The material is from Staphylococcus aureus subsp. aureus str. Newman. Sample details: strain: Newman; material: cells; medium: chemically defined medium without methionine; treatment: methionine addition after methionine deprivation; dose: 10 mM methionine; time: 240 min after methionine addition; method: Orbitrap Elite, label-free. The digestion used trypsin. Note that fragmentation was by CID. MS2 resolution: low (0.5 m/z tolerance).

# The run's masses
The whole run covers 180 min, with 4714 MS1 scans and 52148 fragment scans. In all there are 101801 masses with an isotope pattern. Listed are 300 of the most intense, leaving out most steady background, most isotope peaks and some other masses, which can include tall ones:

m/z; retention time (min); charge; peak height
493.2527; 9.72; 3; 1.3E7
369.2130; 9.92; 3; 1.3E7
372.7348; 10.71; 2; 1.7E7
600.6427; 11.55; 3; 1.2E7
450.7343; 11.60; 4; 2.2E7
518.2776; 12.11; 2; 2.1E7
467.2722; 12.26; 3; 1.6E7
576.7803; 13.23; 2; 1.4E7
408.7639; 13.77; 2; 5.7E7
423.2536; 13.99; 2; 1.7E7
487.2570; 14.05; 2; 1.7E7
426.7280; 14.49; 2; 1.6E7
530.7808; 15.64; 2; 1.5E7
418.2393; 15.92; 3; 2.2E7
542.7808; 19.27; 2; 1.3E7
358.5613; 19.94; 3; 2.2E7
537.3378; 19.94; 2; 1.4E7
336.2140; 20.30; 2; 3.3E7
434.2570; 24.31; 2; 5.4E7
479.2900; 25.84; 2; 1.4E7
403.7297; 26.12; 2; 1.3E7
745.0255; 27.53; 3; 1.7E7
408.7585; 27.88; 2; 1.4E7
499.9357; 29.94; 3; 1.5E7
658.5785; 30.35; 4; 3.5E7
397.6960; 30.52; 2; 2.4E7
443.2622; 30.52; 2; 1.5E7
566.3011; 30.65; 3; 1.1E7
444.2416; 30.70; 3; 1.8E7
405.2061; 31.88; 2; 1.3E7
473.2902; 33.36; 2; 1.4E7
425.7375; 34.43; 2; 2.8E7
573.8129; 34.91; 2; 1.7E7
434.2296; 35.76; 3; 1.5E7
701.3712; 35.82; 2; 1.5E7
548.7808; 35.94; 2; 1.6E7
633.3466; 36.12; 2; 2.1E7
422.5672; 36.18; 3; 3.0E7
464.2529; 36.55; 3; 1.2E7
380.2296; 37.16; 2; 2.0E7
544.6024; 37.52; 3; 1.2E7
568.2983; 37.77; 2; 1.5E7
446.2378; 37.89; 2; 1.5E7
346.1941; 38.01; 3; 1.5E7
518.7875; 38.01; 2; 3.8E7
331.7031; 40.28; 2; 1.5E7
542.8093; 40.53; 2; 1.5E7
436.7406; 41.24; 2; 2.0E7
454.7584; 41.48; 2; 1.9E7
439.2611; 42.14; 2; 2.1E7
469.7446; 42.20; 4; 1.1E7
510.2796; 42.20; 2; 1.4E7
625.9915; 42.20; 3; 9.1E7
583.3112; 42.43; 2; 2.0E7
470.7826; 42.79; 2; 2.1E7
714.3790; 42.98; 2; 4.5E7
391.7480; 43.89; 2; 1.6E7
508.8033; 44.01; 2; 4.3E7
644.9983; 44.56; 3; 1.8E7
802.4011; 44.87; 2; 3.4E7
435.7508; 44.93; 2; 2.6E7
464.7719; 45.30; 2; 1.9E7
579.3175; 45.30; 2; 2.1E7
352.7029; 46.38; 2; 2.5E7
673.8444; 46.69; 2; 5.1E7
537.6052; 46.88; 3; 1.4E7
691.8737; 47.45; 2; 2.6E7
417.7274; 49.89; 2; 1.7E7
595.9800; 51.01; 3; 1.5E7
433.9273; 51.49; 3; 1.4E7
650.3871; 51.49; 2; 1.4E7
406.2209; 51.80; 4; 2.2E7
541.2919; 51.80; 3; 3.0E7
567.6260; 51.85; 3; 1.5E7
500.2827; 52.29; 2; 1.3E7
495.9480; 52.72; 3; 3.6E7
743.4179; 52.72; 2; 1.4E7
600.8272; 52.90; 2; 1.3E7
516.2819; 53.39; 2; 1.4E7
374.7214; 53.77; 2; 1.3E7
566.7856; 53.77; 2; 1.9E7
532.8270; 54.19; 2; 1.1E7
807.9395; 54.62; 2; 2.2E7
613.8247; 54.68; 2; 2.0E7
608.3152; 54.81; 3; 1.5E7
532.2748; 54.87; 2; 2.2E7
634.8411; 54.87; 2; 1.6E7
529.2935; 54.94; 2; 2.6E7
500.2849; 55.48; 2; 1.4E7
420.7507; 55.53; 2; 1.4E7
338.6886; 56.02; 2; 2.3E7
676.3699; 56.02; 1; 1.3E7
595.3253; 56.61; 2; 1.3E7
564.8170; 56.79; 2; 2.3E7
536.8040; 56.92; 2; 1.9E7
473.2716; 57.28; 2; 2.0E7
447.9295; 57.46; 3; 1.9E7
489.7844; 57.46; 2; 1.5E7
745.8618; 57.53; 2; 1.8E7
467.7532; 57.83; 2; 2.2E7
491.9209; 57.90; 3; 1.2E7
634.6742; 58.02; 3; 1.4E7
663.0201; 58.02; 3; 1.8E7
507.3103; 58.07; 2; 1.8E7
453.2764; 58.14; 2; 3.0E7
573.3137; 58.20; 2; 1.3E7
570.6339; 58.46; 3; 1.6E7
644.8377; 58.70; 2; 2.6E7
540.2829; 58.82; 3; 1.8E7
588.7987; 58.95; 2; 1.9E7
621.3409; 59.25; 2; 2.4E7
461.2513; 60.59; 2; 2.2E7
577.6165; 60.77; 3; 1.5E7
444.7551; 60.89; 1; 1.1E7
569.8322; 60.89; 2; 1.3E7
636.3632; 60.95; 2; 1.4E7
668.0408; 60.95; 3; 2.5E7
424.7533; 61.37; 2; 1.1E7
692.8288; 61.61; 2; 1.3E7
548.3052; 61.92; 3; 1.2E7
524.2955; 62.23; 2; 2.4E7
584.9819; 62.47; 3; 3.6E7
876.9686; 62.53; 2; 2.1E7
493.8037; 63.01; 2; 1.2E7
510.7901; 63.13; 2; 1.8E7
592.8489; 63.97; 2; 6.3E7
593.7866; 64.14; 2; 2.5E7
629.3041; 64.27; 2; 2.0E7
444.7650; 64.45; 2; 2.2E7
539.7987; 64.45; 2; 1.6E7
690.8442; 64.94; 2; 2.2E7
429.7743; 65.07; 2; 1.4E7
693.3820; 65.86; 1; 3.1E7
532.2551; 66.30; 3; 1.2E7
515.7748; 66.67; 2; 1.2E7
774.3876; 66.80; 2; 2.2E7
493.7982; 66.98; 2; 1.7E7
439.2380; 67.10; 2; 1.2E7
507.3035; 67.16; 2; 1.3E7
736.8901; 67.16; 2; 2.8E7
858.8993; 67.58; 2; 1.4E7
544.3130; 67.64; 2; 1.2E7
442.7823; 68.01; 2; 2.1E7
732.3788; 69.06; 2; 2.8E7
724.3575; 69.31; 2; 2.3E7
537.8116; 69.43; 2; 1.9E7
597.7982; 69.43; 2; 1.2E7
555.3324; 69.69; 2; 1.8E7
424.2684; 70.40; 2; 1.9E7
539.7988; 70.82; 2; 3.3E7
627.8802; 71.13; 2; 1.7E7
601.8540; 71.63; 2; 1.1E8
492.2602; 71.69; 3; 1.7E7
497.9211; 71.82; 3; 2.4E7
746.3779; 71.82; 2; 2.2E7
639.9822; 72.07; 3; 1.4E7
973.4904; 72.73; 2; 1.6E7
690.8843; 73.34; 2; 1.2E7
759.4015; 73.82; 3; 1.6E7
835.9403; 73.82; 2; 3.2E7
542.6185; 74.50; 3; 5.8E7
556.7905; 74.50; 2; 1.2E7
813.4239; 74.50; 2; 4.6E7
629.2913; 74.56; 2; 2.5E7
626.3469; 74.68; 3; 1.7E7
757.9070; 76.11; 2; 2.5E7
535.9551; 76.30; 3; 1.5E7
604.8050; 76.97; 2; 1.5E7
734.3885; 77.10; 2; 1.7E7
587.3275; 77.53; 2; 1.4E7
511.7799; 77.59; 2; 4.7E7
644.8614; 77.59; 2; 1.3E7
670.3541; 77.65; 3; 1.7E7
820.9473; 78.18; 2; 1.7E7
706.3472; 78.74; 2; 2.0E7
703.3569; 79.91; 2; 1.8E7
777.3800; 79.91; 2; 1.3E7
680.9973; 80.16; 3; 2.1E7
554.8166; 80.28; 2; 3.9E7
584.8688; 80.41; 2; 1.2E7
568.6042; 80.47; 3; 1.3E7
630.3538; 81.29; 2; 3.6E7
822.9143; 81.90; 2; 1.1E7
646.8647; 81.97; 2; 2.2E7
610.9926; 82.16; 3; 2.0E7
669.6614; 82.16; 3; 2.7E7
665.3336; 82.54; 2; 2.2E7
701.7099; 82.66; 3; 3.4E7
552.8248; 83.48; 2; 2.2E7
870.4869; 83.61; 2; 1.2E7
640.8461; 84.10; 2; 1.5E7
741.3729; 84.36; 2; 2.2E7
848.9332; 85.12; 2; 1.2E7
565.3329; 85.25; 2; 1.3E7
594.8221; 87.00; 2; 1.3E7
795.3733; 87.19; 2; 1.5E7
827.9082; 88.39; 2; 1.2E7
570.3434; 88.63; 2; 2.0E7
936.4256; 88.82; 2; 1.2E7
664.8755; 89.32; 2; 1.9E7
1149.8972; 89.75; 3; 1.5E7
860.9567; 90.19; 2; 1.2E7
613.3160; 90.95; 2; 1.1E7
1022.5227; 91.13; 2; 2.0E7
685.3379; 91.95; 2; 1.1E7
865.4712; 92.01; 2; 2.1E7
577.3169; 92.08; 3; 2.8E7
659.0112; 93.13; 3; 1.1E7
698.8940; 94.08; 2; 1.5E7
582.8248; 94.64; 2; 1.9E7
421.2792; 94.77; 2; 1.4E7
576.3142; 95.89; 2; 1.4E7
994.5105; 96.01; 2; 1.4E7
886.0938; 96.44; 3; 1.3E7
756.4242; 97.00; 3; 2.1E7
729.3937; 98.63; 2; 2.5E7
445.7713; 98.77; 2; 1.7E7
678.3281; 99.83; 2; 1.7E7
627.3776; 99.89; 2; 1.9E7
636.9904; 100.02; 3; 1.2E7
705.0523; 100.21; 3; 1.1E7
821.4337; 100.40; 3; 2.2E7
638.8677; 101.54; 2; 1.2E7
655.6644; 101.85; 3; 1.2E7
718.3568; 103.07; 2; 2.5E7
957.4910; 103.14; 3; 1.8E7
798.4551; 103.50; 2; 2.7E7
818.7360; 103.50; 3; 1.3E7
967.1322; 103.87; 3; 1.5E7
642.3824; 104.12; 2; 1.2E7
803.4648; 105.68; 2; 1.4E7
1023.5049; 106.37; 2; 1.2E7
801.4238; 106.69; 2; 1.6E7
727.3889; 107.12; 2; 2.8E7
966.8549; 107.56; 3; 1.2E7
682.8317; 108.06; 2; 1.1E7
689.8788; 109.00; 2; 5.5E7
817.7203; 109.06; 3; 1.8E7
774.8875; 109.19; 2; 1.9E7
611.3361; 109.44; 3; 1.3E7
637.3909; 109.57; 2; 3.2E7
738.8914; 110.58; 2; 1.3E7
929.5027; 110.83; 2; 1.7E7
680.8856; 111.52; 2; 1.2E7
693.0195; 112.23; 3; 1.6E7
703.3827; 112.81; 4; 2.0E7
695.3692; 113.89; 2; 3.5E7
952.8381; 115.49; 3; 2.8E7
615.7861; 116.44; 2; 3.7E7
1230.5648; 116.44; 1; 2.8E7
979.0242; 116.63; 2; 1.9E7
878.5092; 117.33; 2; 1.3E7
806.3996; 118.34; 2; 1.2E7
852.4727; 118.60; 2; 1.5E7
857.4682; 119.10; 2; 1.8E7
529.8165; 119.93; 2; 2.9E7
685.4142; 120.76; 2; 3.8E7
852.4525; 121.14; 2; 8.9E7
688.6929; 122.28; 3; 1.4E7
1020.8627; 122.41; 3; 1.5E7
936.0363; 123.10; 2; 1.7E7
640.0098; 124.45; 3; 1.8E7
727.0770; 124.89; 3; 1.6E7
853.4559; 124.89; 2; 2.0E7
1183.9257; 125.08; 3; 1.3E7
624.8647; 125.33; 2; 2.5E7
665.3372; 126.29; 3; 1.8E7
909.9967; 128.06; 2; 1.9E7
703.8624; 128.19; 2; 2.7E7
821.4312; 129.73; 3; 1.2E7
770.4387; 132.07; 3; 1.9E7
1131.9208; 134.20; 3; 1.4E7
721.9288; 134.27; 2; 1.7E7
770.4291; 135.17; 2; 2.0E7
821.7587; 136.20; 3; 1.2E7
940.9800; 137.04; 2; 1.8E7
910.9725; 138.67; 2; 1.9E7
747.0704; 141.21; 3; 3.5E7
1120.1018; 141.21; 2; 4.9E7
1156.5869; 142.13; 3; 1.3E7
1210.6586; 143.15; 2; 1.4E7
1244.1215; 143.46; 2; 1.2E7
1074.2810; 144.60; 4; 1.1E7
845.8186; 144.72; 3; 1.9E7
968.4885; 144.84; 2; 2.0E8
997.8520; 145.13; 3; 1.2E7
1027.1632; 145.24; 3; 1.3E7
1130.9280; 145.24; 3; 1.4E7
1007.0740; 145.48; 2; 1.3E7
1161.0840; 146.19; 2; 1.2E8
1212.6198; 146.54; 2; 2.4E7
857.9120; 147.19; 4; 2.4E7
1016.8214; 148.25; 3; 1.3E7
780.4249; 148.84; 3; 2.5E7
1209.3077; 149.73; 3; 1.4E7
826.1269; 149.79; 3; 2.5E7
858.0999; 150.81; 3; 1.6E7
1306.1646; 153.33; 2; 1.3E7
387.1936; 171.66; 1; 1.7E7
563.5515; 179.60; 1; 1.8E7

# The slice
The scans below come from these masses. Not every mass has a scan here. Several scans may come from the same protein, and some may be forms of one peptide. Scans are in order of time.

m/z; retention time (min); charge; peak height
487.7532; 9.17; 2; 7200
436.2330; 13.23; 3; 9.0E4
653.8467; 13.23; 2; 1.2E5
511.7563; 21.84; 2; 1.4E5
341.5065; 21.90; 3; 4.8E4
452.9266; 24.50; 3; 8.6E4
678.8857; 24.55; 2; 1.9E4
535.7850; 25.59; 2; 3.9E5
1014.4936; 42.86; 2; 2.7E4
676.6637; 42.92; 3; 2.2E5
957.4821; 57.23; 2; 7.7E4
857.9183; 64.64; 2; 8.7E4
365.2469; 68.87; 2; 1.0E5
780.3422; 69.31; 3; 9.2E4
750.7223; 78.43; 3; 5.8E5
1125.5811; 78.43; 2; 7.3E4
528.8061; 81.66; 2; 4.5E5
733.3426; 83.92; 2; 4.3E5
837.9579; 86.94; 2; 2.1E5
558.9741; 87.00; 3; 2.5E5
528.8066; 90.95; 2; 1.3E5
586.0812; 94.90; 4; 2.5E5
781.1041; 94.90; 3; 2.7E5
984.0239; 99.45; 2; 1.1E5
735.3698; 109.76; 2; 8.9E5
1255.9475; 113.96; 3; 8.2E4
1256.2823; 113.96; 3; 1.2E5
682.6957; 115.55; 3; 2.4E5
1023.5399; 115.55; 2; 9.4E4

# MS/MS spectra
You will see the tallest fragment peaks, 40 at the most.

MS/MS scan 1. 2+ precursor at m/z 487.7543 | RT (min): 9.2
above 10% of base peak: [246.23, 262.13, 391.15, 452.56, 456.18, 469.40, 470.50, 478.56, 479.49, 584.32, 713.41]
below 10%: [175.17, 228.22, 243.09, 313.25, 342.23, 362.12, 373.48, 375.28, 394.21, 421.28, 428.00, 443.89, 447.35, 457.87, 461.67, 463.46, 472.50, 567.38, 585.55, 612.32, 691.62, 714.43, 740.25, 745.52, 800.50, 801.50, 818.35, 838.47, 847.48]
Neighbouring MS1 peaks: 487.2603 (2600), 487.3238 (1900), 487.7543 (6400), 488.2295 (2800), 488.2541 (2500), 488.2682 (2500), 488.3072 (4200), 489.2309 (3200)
Proposed sequence: RAQLDESR [high, 99%]
Fragment annotation:
y1+ 175.17
b2+ 228.22
y2+ 262.13
y3+ 391.15
b4+ 469.40
p-H2O++ 478.56
b5-NH3+ 567.38
b5+ 584.32
b6+ 713.41
b6+ isotope 714.43
y7+ 818.35

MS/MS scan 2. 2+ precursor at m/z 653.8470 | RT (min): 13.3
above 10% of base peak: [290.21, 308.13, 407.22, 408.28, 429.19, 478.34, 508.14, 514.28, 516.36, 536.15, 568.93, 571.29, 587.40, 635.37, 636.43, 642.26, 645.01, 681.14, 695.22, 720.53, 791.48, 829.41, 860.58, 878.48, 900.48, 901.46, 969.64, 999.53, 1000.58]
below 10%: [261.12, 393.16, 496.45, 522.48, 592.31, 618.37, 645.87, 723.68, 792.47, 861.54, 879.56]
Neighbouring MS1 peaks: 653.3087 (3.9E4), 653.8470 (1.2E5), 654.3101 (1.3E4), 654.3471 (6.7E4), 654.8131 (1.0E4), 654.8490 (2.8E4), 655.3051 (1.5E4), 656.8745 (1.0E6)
Proposed sequence: GLHVANQASPNAK [high, 99%]
Fragment annotation:
b3-H2O+ 290.21
b3+ 308.13
b4+ 407.22
y4+ 429.19
b5+ 478.34
y5+ 516.36
y11++ 568.93
y6+ 587.40
b6+ 592.31
p-H2O++ 645.01
b7+ 720.53
b8+ 791.48
b8+ isotope 792.47
y8+ 829.41
b9+ 878.48
b9+ isotope 879.56
y9+ 900.48
y9+ isotope 901.46
y10+ 999.53
y10+ isotope 1000.58

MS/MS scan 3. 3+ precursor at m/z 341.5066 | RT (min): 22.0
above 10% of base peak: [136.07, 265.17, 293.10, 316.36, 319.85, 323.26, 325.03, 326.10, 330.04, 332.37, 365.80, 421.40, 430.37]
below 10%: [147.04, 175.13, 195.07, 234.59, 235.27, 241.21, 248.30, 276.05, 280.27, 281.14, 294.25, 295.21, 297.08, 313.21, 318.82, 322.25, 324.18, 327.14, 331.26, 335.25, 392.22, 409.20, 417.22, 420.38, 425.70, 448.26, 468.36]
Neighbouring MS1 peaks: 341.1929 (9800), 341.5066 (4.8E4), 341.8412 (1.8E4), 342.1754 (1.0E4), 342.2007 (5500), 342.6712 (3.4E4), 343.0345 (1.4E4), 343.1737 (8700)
Proposed sequence: YEVYHGVR [high, 99%]
Fragment annotation:
imm(Y) 136.07
y1+ 175.13
a2+ 265.17
b2+ 293.10
y5++ 316.36
y6++ 365.80
b3+ 392.22
y7-H2O++ 421.40
y7++ 430.37
y4+ 468.36

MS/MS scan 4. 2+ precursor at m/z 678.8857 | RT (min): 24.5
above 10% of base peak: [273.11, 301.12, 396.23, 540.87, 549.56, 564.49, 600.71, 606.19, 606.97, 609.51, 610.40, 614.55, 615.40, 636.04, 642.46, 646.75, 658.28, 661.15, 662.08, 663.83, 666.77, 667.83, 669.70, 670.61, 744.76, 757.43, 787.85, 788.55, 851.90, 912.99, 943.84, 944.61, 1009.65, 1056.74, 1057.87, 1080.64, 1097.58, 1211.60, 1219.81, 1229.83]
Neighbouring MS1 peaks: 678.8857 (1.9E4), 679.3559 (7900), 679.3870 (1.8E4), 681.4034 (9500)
Proposed sequence: HYINNKVEVIK [high, 99%]
Fragment annotation:
a2+ 273.11
b2+ 301.12
b3-H2O+ 396.23
b9++ 549.56
b10++ 606.19
y10++ 610.40
b5+ 642.46
p-H2O++ 669.70
y8+ 943.84
y9+ 1056.74
y9+ isotope 1057.87
b9-NH3+ 1080.64
b9+ 1097.58
y10+ 1219.81

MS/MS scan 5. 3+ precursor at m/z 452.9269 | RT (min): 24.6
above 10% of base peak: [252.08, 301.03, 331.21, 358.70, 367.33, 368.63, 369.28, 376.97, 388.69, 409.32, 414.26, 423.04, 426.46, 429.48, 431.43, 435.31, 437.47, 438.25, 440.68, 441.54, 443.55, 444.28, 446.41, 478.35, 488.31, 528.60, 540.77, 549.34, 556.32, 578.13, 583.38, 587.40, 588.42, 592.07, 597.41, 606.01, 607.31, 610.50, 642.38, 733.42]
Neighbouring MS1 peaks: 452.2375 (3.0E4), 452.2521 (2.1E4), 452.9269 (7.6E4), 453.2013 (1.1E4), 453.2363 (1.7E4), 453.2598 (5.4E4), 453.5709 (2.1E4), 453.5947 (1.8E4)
Same neutral mass as scan 4, at another charge and at about the same time. Recurring here: that scan's b2+, b5+, b9++, b10++ and y10++.
Proposed sequence: HYINNKVEVIK [high, 99%]
Fragment annotation:
b2+ 301.03
y6++ 358.70
b3+ 414.26
b7++ 435.31
y4+ 488.31
b9++ 549.34
y5+ 587.40
y5+ isotope 588.42
b10++ 606.01
y10++ 610.50
b5+ 642.38

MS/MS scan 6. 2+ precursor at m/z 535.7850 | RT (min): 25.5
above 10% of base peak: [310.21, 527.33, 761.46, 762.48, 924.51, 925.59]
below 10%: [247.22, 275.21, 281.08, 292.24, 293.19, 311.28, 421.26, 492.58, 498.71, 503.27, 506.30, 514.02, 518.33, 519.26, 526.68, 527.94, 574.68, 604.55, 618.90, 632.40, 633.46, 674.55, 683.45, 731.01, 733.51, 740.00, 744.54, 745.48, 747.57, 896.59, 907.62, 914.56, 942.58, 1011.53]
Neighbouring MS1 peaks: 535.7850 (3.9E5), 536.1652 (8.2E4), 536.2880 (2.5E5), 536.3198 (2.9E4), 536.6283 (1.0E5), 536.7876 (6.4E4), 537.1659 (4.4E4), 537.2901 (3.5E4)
Proposed sequence: RFTNLEYK [high, 99%]
Fragment annotation:
y2-H2O+ 292.24
y2+ 310.21
y3-H2O+ 421.26
b4+ 519.26
p-H2O++ 526.68
b5+ 632.40
b5+ isotope 633.46
a6+ 733.51
b6-NH3+ 744.54
b6+ 761.46
b6+ isotope 762.48
b7+ 924.51
b7+ isotope 925.59

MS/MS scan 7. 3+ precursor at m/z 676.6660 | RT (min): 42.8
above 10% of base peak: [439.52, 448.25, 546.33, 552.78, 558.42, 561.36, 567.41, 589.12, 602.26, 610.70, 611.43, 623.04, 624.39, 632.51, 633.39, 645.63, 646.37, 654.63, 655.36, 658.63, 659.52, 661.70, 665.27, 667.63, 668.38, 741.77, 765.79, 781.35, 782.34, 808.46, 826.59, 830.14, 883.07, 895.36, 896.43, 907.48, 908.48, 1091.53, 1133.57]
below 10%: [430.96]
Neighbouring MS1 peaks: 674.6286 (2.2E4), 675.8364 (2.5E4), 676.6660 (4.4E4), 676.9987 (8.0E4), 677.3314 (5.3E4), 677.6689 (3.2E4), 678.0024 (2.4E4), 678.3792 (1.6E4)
Proposed sequence: GGNHVTSQNPEVNYEALAK [fairly high, 90%]
Fragment annotation:
b9++ or b5-NH3+ 448.25
y10-H2O++ 558.42
b11++ 561.36
y10++ 567.41
b12++ 610.70
y11++ 624.39
b13++ 667.63
b8+ 781.35
y7+ 808.46
b9+ 895.36
b9+ isotope 896.43
y8+ 907.48
y8+ isotope 908.48
y10+ 1133.57

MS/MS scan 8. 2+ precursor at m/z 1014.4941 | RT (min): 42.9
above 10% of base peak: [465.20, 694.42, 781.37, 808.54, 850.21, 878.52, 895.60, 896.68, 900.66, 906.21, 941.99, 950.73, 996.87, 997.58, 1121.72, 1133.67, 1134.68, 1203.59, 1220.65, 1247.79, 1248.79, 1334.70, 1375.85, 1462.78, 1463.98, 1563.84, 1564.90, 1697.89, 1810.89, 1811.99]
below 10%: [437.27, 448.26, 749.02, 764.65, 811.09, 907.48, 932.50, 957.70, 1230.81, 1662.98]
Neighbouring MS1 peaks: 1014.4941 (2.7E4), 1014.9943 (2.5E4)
Same neutral mass as scan 7, in a different charge state and at about the same time. Shared peaks include that scan's b8+, b9+, y7+, y8+ and y10+.
Proposed sequence: GGNHVTSQNPEVNYEALAK [high, 99%]
Fragment annotation:
a5+ 437.27
b5-NH3+ 448.26
b5+ 465.20
y6+ 694.42
b8+ 781.37
y7+ 808.54
b9-NH3+ 878.52
b9+ 895.60
b9+ isotope 896.68
y16++ 900.66
b17++ 906.21
y8+ 907.48
y17++ 957.70
b11+ 1121.72
y10+ 1133.67
y10+ isotope 1134.68
b12-NH3+ 1203.59
b12+ 1220.65
y11-NH3+ 1230.81
y11+ 1247.79
y11+ isotope 1248.79
b13+ 1334.70
y12+ 1375.85
y13+ 1462.78
y13+ isotope 1463.98
y14+ 1563.84
y14+ isotope 1564.90
y15+ 1662.98
b16+ 1697.89
b17+ 1810.89
b17+ isotope 1811.99

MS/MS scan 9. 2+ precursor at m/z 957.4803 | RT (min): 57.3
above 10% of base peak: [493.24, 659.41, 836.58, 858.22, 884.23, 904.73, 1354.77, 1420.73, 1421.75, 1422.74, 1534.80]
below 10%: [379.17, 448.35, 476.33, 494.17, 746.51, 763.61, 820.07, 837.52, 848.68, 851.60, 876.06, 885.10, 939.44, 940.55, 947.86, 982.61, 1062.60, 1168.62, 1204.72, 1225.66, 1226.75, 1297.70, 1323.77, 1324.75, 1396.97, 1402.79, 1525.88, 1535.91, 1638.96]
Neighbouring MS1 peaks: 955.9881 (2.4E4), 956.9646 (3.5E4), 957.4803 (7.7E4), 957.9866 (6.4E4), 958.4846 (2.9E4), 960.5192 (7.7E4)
Proposed sequence: AKFNVENEHVEVEIEK [high, 99%]
Fragment annotation:
y6+ 746.51
b13++ 763.61
b14++ 820.07
y14++ 858.22
y8+ 982.61
b10+ 1168.62
y10+ 1225.66
y10+ isotope 1226.75
b11+ 1297.70
y11+ 1354.77
b12+ 1396.97
b13+ 1525.88
b14+ 1638.96

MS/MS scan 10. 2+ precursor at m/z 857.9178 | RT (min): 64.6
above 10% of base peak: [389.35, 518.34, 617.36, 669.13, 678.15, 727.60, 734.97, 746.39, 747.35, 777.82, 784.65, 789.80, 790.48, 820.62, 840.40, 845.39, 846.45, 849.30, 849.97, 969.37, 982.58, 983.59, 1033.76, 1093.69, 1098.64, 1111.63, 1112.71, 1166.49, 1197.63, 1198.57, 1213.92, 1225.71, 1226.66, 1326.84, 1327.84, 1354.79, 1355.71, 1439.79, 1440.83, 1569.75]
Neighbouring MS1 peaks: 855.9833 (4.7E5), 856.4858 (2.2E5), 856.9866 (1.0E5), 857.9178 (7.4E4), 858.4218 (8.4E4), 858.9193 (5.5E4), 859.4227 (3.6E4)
Compared with scan 9, this peptide measures about 199.12 Da lighter. Recurring here: scan 9's y6+, y8+, y10+ and y11+. Moved by the same mass: scan 9's b10+ to 969.37 (b8+ here), b11+ to 1098.64 (b9+ here), b12+ to 1197.63 (b10+ here), b13+ to 1326.84 (b11+ here), b14+ to 1439.79 (b12+ here).
Proposed sequence: FNVENEHVEVEIEK [high, 99%]
Fragment annotation:
y3+ 389.35
y4+ 518.34
y5+ 617.36
y11-H2O++ 669.13
y11++ 678.15
y12++ 727.60
y6+ 746.39
y6+ isotope 747.35
y13++ 784.65
y7+ 845.39
y7+ isotope 846.45
p-H2O++ 849.30
b8+ 969.37
y8+ 982.58
y8+ isotope 983.59
y9-H2O+ 1093.69
b9+ 1098.64
y9+ 1111.63
y9+ isotope 1112.71
b10+ 1197.63
b10+ isotope 1198.57
y10+ 1225.71
y10+ isotope 1226.66
b11+ 1326.84
b11+ isotope 1327.84
y11+ 1354.79
y11+ isotope 1355.71
b12+ 1439.79
b12+ isotope 1440.83

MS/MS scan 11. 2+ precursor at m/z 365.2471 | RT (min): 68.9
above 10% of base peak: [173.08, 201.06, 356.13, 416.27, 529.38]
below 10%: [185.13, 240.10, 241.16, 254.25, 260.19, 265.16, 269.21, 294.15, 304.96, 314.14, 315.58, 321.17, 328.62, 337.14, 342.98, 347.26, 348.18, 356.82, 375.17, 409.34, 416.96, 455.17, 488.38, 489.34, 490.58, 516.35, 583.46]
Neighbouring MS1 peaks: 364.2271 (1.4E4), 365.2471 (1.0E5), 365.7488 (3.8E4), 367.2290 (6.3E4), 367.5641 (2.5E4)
Proposed sequence: SLLGVLK [fairly high, 95%]
Fragment annotation:
a2+ 173.08
b2+ 201.06
b3+ 314.14
p-H2O++ 356.13
y4+ 416.27
y5+ 529.38

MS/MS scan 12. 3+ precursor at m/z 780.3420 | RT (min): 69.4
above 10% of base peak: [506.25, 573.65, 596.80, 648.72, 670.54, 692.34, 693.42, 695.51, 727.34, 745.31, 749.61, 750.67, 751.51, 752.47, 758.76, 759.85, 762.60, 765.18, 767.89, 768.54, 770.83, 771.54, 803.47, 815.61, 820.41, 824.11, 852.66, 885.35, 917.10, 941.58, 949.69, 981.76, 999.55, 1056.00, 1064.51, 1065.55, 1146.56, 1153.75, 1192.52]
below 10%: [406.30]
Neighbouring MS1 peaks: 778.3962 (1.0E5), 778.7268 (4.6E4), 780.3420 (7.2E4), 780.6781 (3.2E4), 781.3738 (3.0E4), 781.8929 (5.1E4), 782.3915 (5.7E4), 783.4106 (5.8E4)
Proposed sequence: ELRELEDNFQDEQGEDTDR isolated at M+1 [high, 99%]
Fragment annotation:
y4+ 506.25
y10++ 596.80
y11++ 670.54
y6+ 692.34
y6+ isotope 693.42
b11++ 695.51
y12++ 727.34
b6-H2O+ 752.47
b12++ 759.85
y7+ 820.41
b13++ 824.11
b14++ 852.66
b7+ 885.35
b15++ 917.10
b8+ 999.55
y9+ 1064.51
y9+ isotope 1065.55
b9+ 1146.56
y10+ 1192.52

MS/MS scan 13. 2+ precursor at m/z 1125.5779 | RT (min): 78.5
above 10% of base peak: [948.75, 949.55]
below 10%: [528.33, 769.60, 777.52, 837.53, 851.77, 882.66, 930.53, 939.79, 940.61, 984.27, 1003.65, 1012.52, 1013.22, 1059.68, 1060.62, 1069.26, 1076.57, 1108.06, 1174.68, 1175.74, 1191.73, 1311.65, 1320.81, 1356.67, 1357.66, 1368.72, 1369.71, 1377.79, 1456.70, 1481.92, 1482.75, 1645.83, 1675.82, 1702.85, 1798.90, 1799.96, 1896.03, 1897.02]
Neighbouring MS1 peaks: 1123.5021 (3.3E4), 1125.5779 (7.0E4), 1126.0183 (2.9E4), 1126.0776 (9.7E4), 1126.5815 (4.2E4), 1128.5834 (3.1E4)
Proposed sequence: LIGAPPGYIGHDEGGQLTEAVR [high, 99%]
Fragment annotation:
y16++ 851.77
y9+ 930.53
y18++ 948.75
y19++ 984.27
y20++ 1012.52
y10+ 1059.68
y10+ isotope 1060.62
y21++ 1069.26
b11+ 1076.57
y11+ 1174.68
y11+ isotope 1175.74
b12+ 1191.73
y12+ 1311.65
b13+ 1320.81
y13+ 1368.72
y13+ isotope 1369.71
b14+ 1377.79
y14+ 1481.92
y14+ isotope 1482.75
b17+ 1675.82
y17+ 1798.90
y17+ isotope 1799.96
y18+ 1896.03
y18+ isotope 1897.02

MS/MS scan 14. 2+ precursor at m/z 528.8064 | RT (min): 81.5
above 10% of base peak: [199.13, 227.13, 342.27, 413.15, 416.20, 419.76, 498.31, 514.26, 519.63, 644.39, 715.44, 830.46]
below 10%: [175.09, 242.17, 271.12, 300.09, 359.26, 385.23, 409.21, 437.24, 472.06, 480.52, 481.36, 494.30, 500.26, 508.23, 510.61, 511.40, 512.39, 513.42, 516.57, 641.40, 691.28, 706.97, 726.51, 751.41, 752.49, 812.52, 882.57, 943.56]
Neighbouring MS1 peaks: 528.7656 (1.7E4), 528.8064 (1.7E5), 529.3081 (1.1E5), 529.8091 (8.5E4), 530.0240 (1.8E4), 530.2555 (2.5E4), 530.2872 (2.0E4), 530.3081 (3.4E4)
Proposed sequence: LLDALN[+0.9840]GAIR [high, 98%]
Fragment annotation:
y1+ 175.09
a2+ 199.13
b2+ 227.13
y2-NH3+ 271.12
b3+ 342.27
y3+ 359.26
a4+ 385.23
b4+ 413.15
y4+ 416.20
a5+ 498.31
b5-H2O+ 508.23
y5-NH3+ 514.26
p-H2O++ 519.63
b6+ 641.40
y6+ 644.39
y7+ 715.44
b8-H2O+ 751.41
b8-NH3+ 752.49
y8-H2O+ 812.52
y8+ 830.46
b9+ 882.57
y9+ 943.56

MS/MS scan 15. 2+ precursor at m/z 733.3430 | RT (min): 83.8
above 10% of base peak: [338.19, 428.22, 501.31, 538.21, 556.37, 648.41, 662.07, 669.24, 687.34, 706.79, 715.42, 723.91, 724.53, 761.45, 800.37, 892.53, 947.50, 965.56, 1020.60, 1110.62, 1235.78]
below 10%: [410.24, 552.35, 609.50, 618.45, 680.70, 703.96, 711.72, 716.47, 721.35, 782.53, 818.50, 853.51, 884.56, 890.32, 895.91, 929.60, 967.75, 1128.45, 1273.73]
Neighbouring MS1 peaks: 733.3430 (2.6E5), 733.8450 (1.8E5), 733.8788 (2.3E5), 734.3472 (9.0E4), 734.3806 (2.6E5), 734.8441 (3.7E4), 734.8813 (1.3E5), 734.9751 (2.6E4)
Proposed sequence: ETGGTQMLFYYR [high, 99%]
Fragment annotation:
y2+ 338.19
b5-H2O+ 428.22
y3+ 501.31
y8-H2O++ 552.35
b6-H2O+ 556.37
y10-H2O++ 609.50
y10++ 618.45
y4+ 648.41
y11++ 669.24
b7-H2O+ 687.34
p-H2O++ 724.53
y5+ 761.45
b8-H2O+ 800.37
b8+ 818.50
y6+ 892.53
b9-H2O+ 947.50
b9+ 965.56
y7+ 1020.60
b10-H2O+ 1110.62
b10+ 1128.45
y10+ 1235.78
b11-H2O+ 1273.73

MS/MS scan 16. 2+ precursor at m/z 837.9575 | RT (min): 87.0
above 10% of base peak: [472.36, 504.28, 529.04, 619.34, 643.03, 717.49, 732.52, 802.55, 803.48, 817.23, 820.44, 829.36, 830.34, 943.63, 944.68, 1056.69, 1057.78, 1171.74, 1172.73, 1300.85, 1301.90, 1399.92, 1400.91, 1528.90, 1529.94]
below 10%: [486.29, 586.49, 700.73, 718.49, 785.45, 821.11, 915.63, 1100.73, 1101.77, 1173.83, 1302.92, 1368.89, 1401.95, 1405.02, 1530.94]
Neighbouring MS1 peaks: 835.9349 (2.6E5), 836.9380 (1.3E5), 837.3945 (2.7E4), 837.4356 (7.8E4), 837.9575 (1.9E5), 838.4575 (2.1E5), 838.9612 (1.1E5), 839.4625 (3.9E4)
Proposed sequence: RNPYSVILLDEVEK [high, 99%]
Fragment annotation:
b8++ 472.36
y4-H2O+ 486.29
y4+ 504.28
b9++ 529.04
b10++ 586.49
y5+ 619.34
b12++ 700.73
b6+ 717.49
b6+ isotope 718.49
y6+ 732.52
a7+ 802.55
p-H2O++ 829.36
a8+ 915.63
b8+ 943.63
b8+ isotope 944.68
b9+ 1056.69
b10+ 1171.74
b10+ isotope 1172.73
b11+ 1300.85
b11+ isotope 1301.90
b12+ 1399.92
b12+ isotope 1400.91
y12+ 1405.02
b13+ 1528.90
b13+ isotope 1529.94

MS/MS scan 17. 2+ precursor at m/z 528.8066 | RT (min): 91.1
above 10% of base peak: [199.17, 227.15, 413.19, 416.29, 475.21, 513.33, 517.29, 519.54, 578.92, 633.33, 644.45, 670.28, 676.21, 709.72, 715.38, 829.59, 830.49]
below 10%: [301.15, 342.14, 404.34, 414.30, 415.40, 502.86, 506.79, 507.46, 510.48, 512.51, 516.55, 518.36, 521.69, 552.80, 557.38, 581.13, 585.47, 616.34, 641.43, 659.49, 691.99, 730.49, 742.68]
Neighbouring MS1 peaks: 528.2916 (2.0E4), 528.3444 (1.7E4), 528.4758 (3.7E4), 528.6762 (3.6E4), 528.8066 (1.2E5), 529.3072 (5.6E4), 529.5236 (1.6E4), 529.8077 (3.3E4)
The same precursor as scan 14, but 10 min later. Shared peaks include scan 14's b2+, b3+, b4+, b6+, y4+, y6+, y7+ and y8+.
Proposed sequence: LLDALN[+0.9840]GAIR [medium, 70%]
Fragment annotation:
a2+ 199.17
b2+ 227.15
b3+ 342.14
b4+ 413.19
y4+ 416.29
b6+ 641.43
y6+ 644.45
y7+ 715.38
y8+ 830.49

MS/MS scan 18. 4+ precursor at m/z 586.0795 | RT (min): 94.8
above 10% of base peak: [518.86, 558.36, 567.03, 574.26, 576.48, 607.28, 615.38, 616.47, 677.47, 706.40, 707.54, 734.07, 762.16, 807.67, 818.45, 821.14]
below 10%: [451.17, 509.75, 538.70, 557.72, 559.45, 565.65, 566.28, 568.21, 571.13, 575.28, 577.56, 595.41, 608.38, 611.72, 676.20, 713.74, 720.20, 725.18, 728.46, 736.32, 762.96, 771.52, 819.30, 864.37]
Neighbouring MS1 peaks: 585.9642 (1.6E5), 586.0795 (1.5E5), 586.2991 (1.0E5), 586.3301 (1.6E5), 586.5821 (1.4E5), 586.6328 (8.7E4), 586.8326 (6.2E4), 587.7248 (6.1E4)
Proposed sequence: AGIKDPNRPIGSFLFLGPTGVGK [fairly high, 90%]
Fragment annotation:
y6+ 558.36
y6+ isotope 559.45
b16+++ 576.48
y7+ 615.38
y7+ isotope 616.47
b13++ 677.47
y8+ 728.46
b14++ 734.07
b15++ 807.67

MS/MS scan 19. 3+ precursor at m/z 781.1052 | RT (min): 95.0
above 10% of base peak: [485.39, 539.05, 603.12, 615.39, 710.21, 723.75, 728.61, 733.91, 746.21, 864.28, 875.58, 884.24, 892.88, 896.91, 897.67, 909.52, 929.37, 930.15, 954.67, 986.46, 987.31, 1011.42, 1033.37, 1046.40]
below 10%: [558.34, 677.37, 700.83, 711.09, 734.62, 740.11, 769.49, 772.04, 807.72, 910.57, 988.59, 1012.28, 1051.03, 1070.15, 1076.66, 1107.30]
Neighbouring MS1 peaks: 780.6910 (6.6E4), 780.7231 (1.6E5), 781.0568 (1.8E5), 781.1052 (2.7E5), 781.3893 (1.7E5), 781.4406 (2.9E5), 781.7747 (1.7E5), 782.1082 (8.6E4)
Same neutral mass as scan 18, at another charge and at about the same time. Recurring here: scan 18's b13++, b14++, b15++, y6+, y7+ and y8+.
Proposed sequence: AGIKDPNRPIGSFLFLGPTGVGK [fairly high, 90%]
Fragment annotation:
b5+ 485.39
b15+++ 539.05
y6+ 558.34
y7+ 615.39
b13++ 677.37
y8+ 728.61
b14++ 733.91
b15++ 807.72
b16++ 864.28
y9+ 875.58
b17++ 892.88
y18++ 929.37
y10+ 988.59
y20++ 1051.03
y21++ 1107.30

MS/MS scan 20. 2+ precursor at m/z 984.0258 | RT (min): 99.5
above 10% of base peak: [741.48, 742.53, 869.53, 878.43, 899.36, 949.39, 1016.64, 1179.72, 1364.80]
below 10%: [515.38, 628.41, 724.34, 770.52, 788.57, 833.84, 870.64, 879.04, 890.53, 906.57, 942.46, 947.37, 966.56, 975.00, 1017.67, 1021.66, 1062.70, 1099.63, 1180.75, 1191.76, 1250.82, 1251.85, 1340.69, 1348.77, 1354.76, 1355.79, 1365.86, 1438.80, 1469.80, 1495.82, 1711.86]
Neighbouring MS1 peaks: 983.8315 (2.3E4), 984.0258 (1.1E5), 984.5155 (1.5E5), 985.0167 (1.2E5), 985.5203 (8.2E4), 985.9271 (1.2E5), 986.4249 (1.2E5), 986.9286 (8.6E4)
Proposed sequence: AVMTSLNAYFKPEILNR [high, 99%]
Fragment annotation:
y4+ 515.38
y6+ 741.48
y6+ isotope 742.53
b8-H2O+ 770.52
b8+ 788.57
y7+ 869.53
y7+ isotope 870.64
y15++ 899.36
p-H2O++ 975.00
y8+ 1016.64
y8+ isotope 1017.67
y9+ 1179.72
y9+ isotope 1180.75
y10+ 1250.82
y11+ 1364.80
y11+ isotope 1365.86

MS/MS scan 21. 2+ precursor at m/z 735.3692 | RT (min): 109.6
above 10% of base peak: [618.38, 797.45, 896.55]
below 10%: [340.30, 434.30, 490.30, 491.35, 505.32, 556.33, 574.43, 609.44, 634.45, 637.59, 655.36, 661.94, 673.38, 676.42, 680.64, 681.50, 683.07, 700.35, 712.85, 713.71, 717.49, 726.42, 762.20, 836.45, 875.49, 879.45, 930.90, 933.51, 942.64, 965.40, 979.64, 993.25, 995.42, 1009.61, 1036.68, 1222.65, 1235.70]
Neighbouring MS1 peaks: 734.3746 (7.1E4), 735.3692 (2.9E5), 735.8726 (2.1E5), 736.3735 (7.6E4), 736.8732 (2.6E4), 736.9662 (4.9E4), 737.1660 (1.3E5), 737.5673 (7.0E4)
Proposed sequence: FSPELVYEAWTK [high, 99%]
Fragment annotation:
y3+ 434.30
y4+ 505.32
b5-H2O+ 556.33
b5+ 574.43
y10++ 618.38
y5+ 634.45
b6-H2O+ 655.36
b6+ 673.38
p-H2O++ 726.42
y6+ 797.45
b7+ 836.45
y7+ 896.55
b8+ 965.40
y8+ 1009.61
b9+ 1036.68
b10+ 1222.65
y10+ 1235.70

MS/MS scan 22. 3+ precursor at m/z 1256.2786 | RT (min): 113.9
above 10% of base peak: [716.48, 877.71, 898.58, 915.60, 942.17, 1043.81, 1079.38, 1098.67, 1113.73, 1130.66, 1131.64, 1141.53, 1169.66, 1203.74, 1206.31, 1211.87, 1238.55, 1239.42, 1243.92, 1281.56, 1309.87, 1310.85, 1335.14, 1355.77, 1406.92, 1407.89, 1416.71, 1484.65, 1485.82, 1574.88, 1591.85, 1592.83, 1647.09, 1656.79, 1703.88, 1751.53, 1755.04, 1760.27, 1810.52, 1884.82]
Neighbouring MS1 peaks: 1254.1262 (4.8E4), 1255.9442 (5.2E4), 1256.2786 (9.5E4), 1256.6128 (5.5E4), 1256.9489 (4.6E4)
Proposed sequence: AYEDKLNTYASVEGDN[+0.9840]IQYGQYISQQANQLITK [medium, 75%] or AYEDKLNTYASVEGDNIQYGQYISQQANQLITK isolated at M+1 [very low, 5%] or AYEDKLNTYASVEGDNIQ[+0.9840]YGQYISQQANQLITK [very low, 5%]
Either deamidation, or the instrument picked a heavier isotope.
Fragment annotation, taking the likeliest candidate:
y6+ 716.48
b16-H2O++ 877.71
y8-NH3+ 898.58
y8+ 915.60
y16++ 942.17
y9+ 1043.81
b9+ 1098.67
y19++ or y10-NH3+ 1113.73
y10+ 1130.66
y10+ isotope 1131.64
b10+ 1169.66
b11-H2O+ 1238.55
b11-H2O+ isotope 1239.42
y11+ 1243.92
y24++ 1335.14
b12+ 1355.77
y12+ 1406.92
y12+ isotope 1407.89
y25++ 1416.71
b13+ 1484.65
b13+ isotope 1485.82
y14+ 1591.85
y14+ isotope 1592.83
b15+ 1656.79
b30++ 1703.88
b31-H2O++ 1751.53
y15+ 1755.04
b31++ 1760.27
b17+ 1884.82

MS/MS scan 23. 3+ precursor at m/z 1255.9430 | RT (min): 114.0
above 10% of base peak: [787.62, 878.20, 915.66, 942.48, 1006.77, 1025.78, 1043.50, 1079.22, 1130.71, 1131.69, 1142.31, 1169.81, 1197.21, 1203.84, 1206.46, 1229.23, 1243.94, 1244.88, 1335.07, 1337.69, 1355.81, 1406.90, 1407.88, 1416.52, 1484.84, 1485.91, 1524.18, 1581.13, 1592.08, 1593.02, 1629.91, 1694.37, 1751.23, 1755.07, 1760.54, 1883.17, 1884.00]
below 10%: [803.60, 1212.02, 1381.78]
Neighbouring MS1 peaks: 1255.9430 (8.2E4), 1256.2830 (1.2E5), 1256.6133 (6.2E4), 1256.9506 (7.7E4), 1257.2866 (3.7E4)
Proposed sequence: AYEDKLNTYASVEGDNIQYGQYISQQANQLITK [fairly high, 90%]
Fragment annotation:
y7+ 787.62
y15++ 878.20
y8+ 915.66
y16++ or b17++ 942.48
b18++ 1006.77
y9-H2O+ 1025.78
b19-H2O++ 1079.22
y10+ 1130.71
y10+ isotope 1131.69
b10+ 1169.81
y21-H2O++ 1197.21
y21++ 1206.46
y11+ 1243.94
y11+ isotope 1244.88
y24++ 1335.07
b12-H2O+ 1337.69
b12+ 1355.81
y12+ 1406.90
y12+ isotope 1407.88
y25++ 1416.52
b13+ 1484.84
b13+ isotope 1485.91
y27++ 1524.18
y14+ 1592.08
y14+ isotope 1593.02
y15+ 1755.07
y16+ 1883.17

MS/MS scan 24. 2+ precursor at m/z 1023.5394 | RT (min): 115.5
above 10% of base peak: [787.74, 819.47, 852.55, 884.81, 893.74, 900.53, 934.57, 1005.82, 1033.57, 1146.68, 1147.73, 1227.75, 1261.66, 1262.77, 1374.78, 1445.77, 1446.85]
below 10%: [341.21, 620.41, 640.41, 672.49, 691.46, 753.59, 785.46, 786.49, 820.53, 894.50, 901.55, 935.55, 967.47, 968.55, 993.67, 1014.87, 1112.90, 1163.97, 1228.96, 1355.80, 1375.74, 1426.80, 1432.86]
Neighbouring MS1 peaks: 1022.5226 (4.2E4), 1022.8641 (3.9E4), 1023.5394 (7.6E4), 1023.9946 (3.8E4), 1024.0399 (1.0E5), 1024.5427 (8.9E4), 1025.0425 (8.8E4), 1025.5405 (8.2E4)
Proposed sequence: FLPDKAIDLVDQAC[+57.0215]ATIR [high, 99%]
Fragment annotation:
b3-NH3+ 341.21
y5+ 620.41
b6+ 672.49
y6+ 691.46
b7+ 785.46
b7+ isotope 786.49
y14++ 787.74
y7+ 819.47
y7+ isotope 820.53
y16++ 893.74
b8+ 900.53
b8+ isotope 901.55
y8+ 934.57
y8+ isotope 935.55
p-H2O++ 1014.87
y9+ 1033.57
y10+ 1146.68
y10+ isotope 1147.73
b11+ 1227.75
y11+ 1261.66
y11+ isotope 1262.77
b12+ 1355.80
y12+ 1374.78
y12+ isotope 1375.74
b13+ 1426.80
y13+ 1445.77
y13+ isotope 1446.85

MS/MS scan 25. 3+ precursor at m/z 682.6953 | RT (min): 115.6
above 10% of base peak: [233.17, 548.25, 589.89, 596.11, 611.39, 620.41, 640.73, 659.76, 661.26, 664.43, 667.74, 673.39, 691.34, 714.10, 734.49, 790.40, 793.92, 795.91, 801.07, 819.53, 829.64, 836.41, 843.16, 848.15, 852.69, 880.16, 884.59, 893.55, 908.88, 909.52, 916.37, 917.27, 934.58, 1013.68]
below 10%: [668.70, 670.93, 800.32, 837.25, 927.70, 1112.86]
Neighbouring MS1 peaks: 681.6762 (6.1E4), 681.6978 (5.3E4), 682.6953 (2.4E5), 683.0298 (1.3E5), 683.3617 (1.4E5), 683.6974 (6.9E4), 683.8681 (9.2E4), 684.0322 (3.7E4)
The same neutral mass as scan 24, in a different charge state and at about the same time. Shared peaks include scan 24's y5+, y6+, y7+, y8+ and y16++.
Proposed sequence: FLPDKAIDLVDQAC[+57.0215]ATIR [high, 99%]
Fragment annotation:
a2+ 233.17
y16+++ 596.11
y5+ 620.41
y6-H2O+ 673.39
y6+ 691.34
b13++ 714.10
b14++ 793.92
y7+ 819.53
b15++ 829.64
b16++ 880.16
y16-H2O++ 884.59
y16++ 893.55
b17-H2O++ 927.70
y8+ 934.58
b9+ 1013.68
b10+ 1112.86

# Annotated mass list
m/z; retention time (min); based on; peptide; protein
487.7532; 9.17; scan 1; RAQLDESR; clpB
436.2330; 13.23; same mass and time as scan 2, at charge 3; GLHVANQASPNAK; Uncharacterized protein (A0A0H3KEM7)
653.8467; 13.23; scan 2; GLHVANQASPNAK; Uncharacterized protein (A0A0H3KEM7)
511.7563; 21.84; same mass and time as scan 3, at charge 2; YEVYHGVR; clpB
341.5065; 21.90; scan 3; YEVYHGVR; clpB
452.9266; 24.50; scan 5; HYINNKVEVIK; clpB
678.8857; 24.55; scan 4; HYINNKVEVIK; clpB
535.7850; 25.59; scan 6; RFTNLEYK; Activator of Hsp90 ATPase homologue 1/2-like C-terminal domain-containing protein (A0A0H3KIF7)
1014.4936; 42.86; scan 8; GGNHVTSQNPEVNYEALAK; clpB
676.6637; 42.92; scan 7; GGNHVTSQNPEVNYEALAK; clpB
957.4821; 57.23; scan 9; AKFNVENEHVEVEIEK; Activator of Hsp90 ATPase homologue 1/2-like C-terminal domain-containing protein (A0A0H3KIF7)
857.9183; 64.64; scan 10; FNVENEHVEVEIEK; Activator of Hsp90 ATPase homologue 1/2-like C-terminal domain-containing protein (A0A0H3KIF7)
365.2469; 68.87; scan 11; SLLGVLK; Uncharacterized protein (A0A0H3KEM7)
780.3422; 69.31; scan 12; ELRELEDNFQDEQGEDTDR isolated at M+1; clpB
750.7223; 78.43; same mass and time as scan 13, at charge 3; LIGAPPGYIGHDEGGQLTEAVR; clpB
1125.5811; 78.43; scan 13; LIGAPPGYIGHDEGGQLTEAVR; clpB
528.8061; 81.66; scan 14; LLDALN[+0.9840]GAIR; Uncharacterized protein (A0A0H3KEM7)
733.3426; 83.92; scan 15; ETGGTQMLFYYR; Activator of Hsp90 ATPase homologue 1/2-like C-terminal domain-containing protein (A0A0H3KIF7)
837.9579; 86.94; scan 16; RNPYSVILLDEVEK; clpB
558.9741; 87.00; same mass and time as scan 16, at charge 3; RNPYSVILLDEVEK; clpB
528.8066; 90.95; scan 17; LLDALN[+0.9840]GAIR (uncertain); Uncharacterized protein (A0A0H3KEM7), if the peptide is right
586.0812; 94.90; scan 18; AGIKDPNRPIGSFLFLGPTGVGK; clpB
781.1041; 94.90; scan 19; AGIKDPNRPIGSFLFLGPTGVGK; clpB
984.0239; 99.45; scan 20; AVMTSLNAYFKPEILNR; a variant or close relative of clpB
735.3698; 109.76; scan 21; FSPELVYEAWTK; Activator of Hsp90 ATPase homologue 1/2-like C-terminal domain-containing protein (A0A0H3KIF7)
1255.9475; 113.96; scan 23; AYEDKLNTYASVEGDNIQYGQYISQQANQLITK; clpB
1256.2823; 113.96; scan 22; AYEDKLNTYASVEGDN[+0.9840]IQYGQYISQQANQLITK (uncertain); clpB
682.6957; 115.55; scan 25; FLPDKAIDLVDQAC[+57.0215]ATIR; clpB
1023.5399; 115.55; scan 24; FLPDKAIDLVDQAC[+57.0215]ATIR; clpB

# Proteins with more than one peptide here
- Scans 1, 3, 4, 5, 7, 8, 12, 13, 16, 18, 19, 20, 22, 23, 24 and 25: 11 peptides of Chaperone protein ClpB (clpB, Q99VB5) or of its close relatives.
- Scans 2, 11 and 14: 3 peptides of Uncharacterized protein (NWMN_2209, A0A0H3KEM7). These scans cover residues 53-62, 112-124 and 129-135 of its 157 residues. Scan 17 may belong here too.
- Scans 6, 9, 10, 15 and 21: 5 peptides of Activator of Hsp90 ATPase homologue 1/2-like C-terminal domain-containing protein (NWMN_2226, A0A0H3KIF7). These scans cover residues 2-17, 21-32, 111-122 and 130-137 of its 168 residues.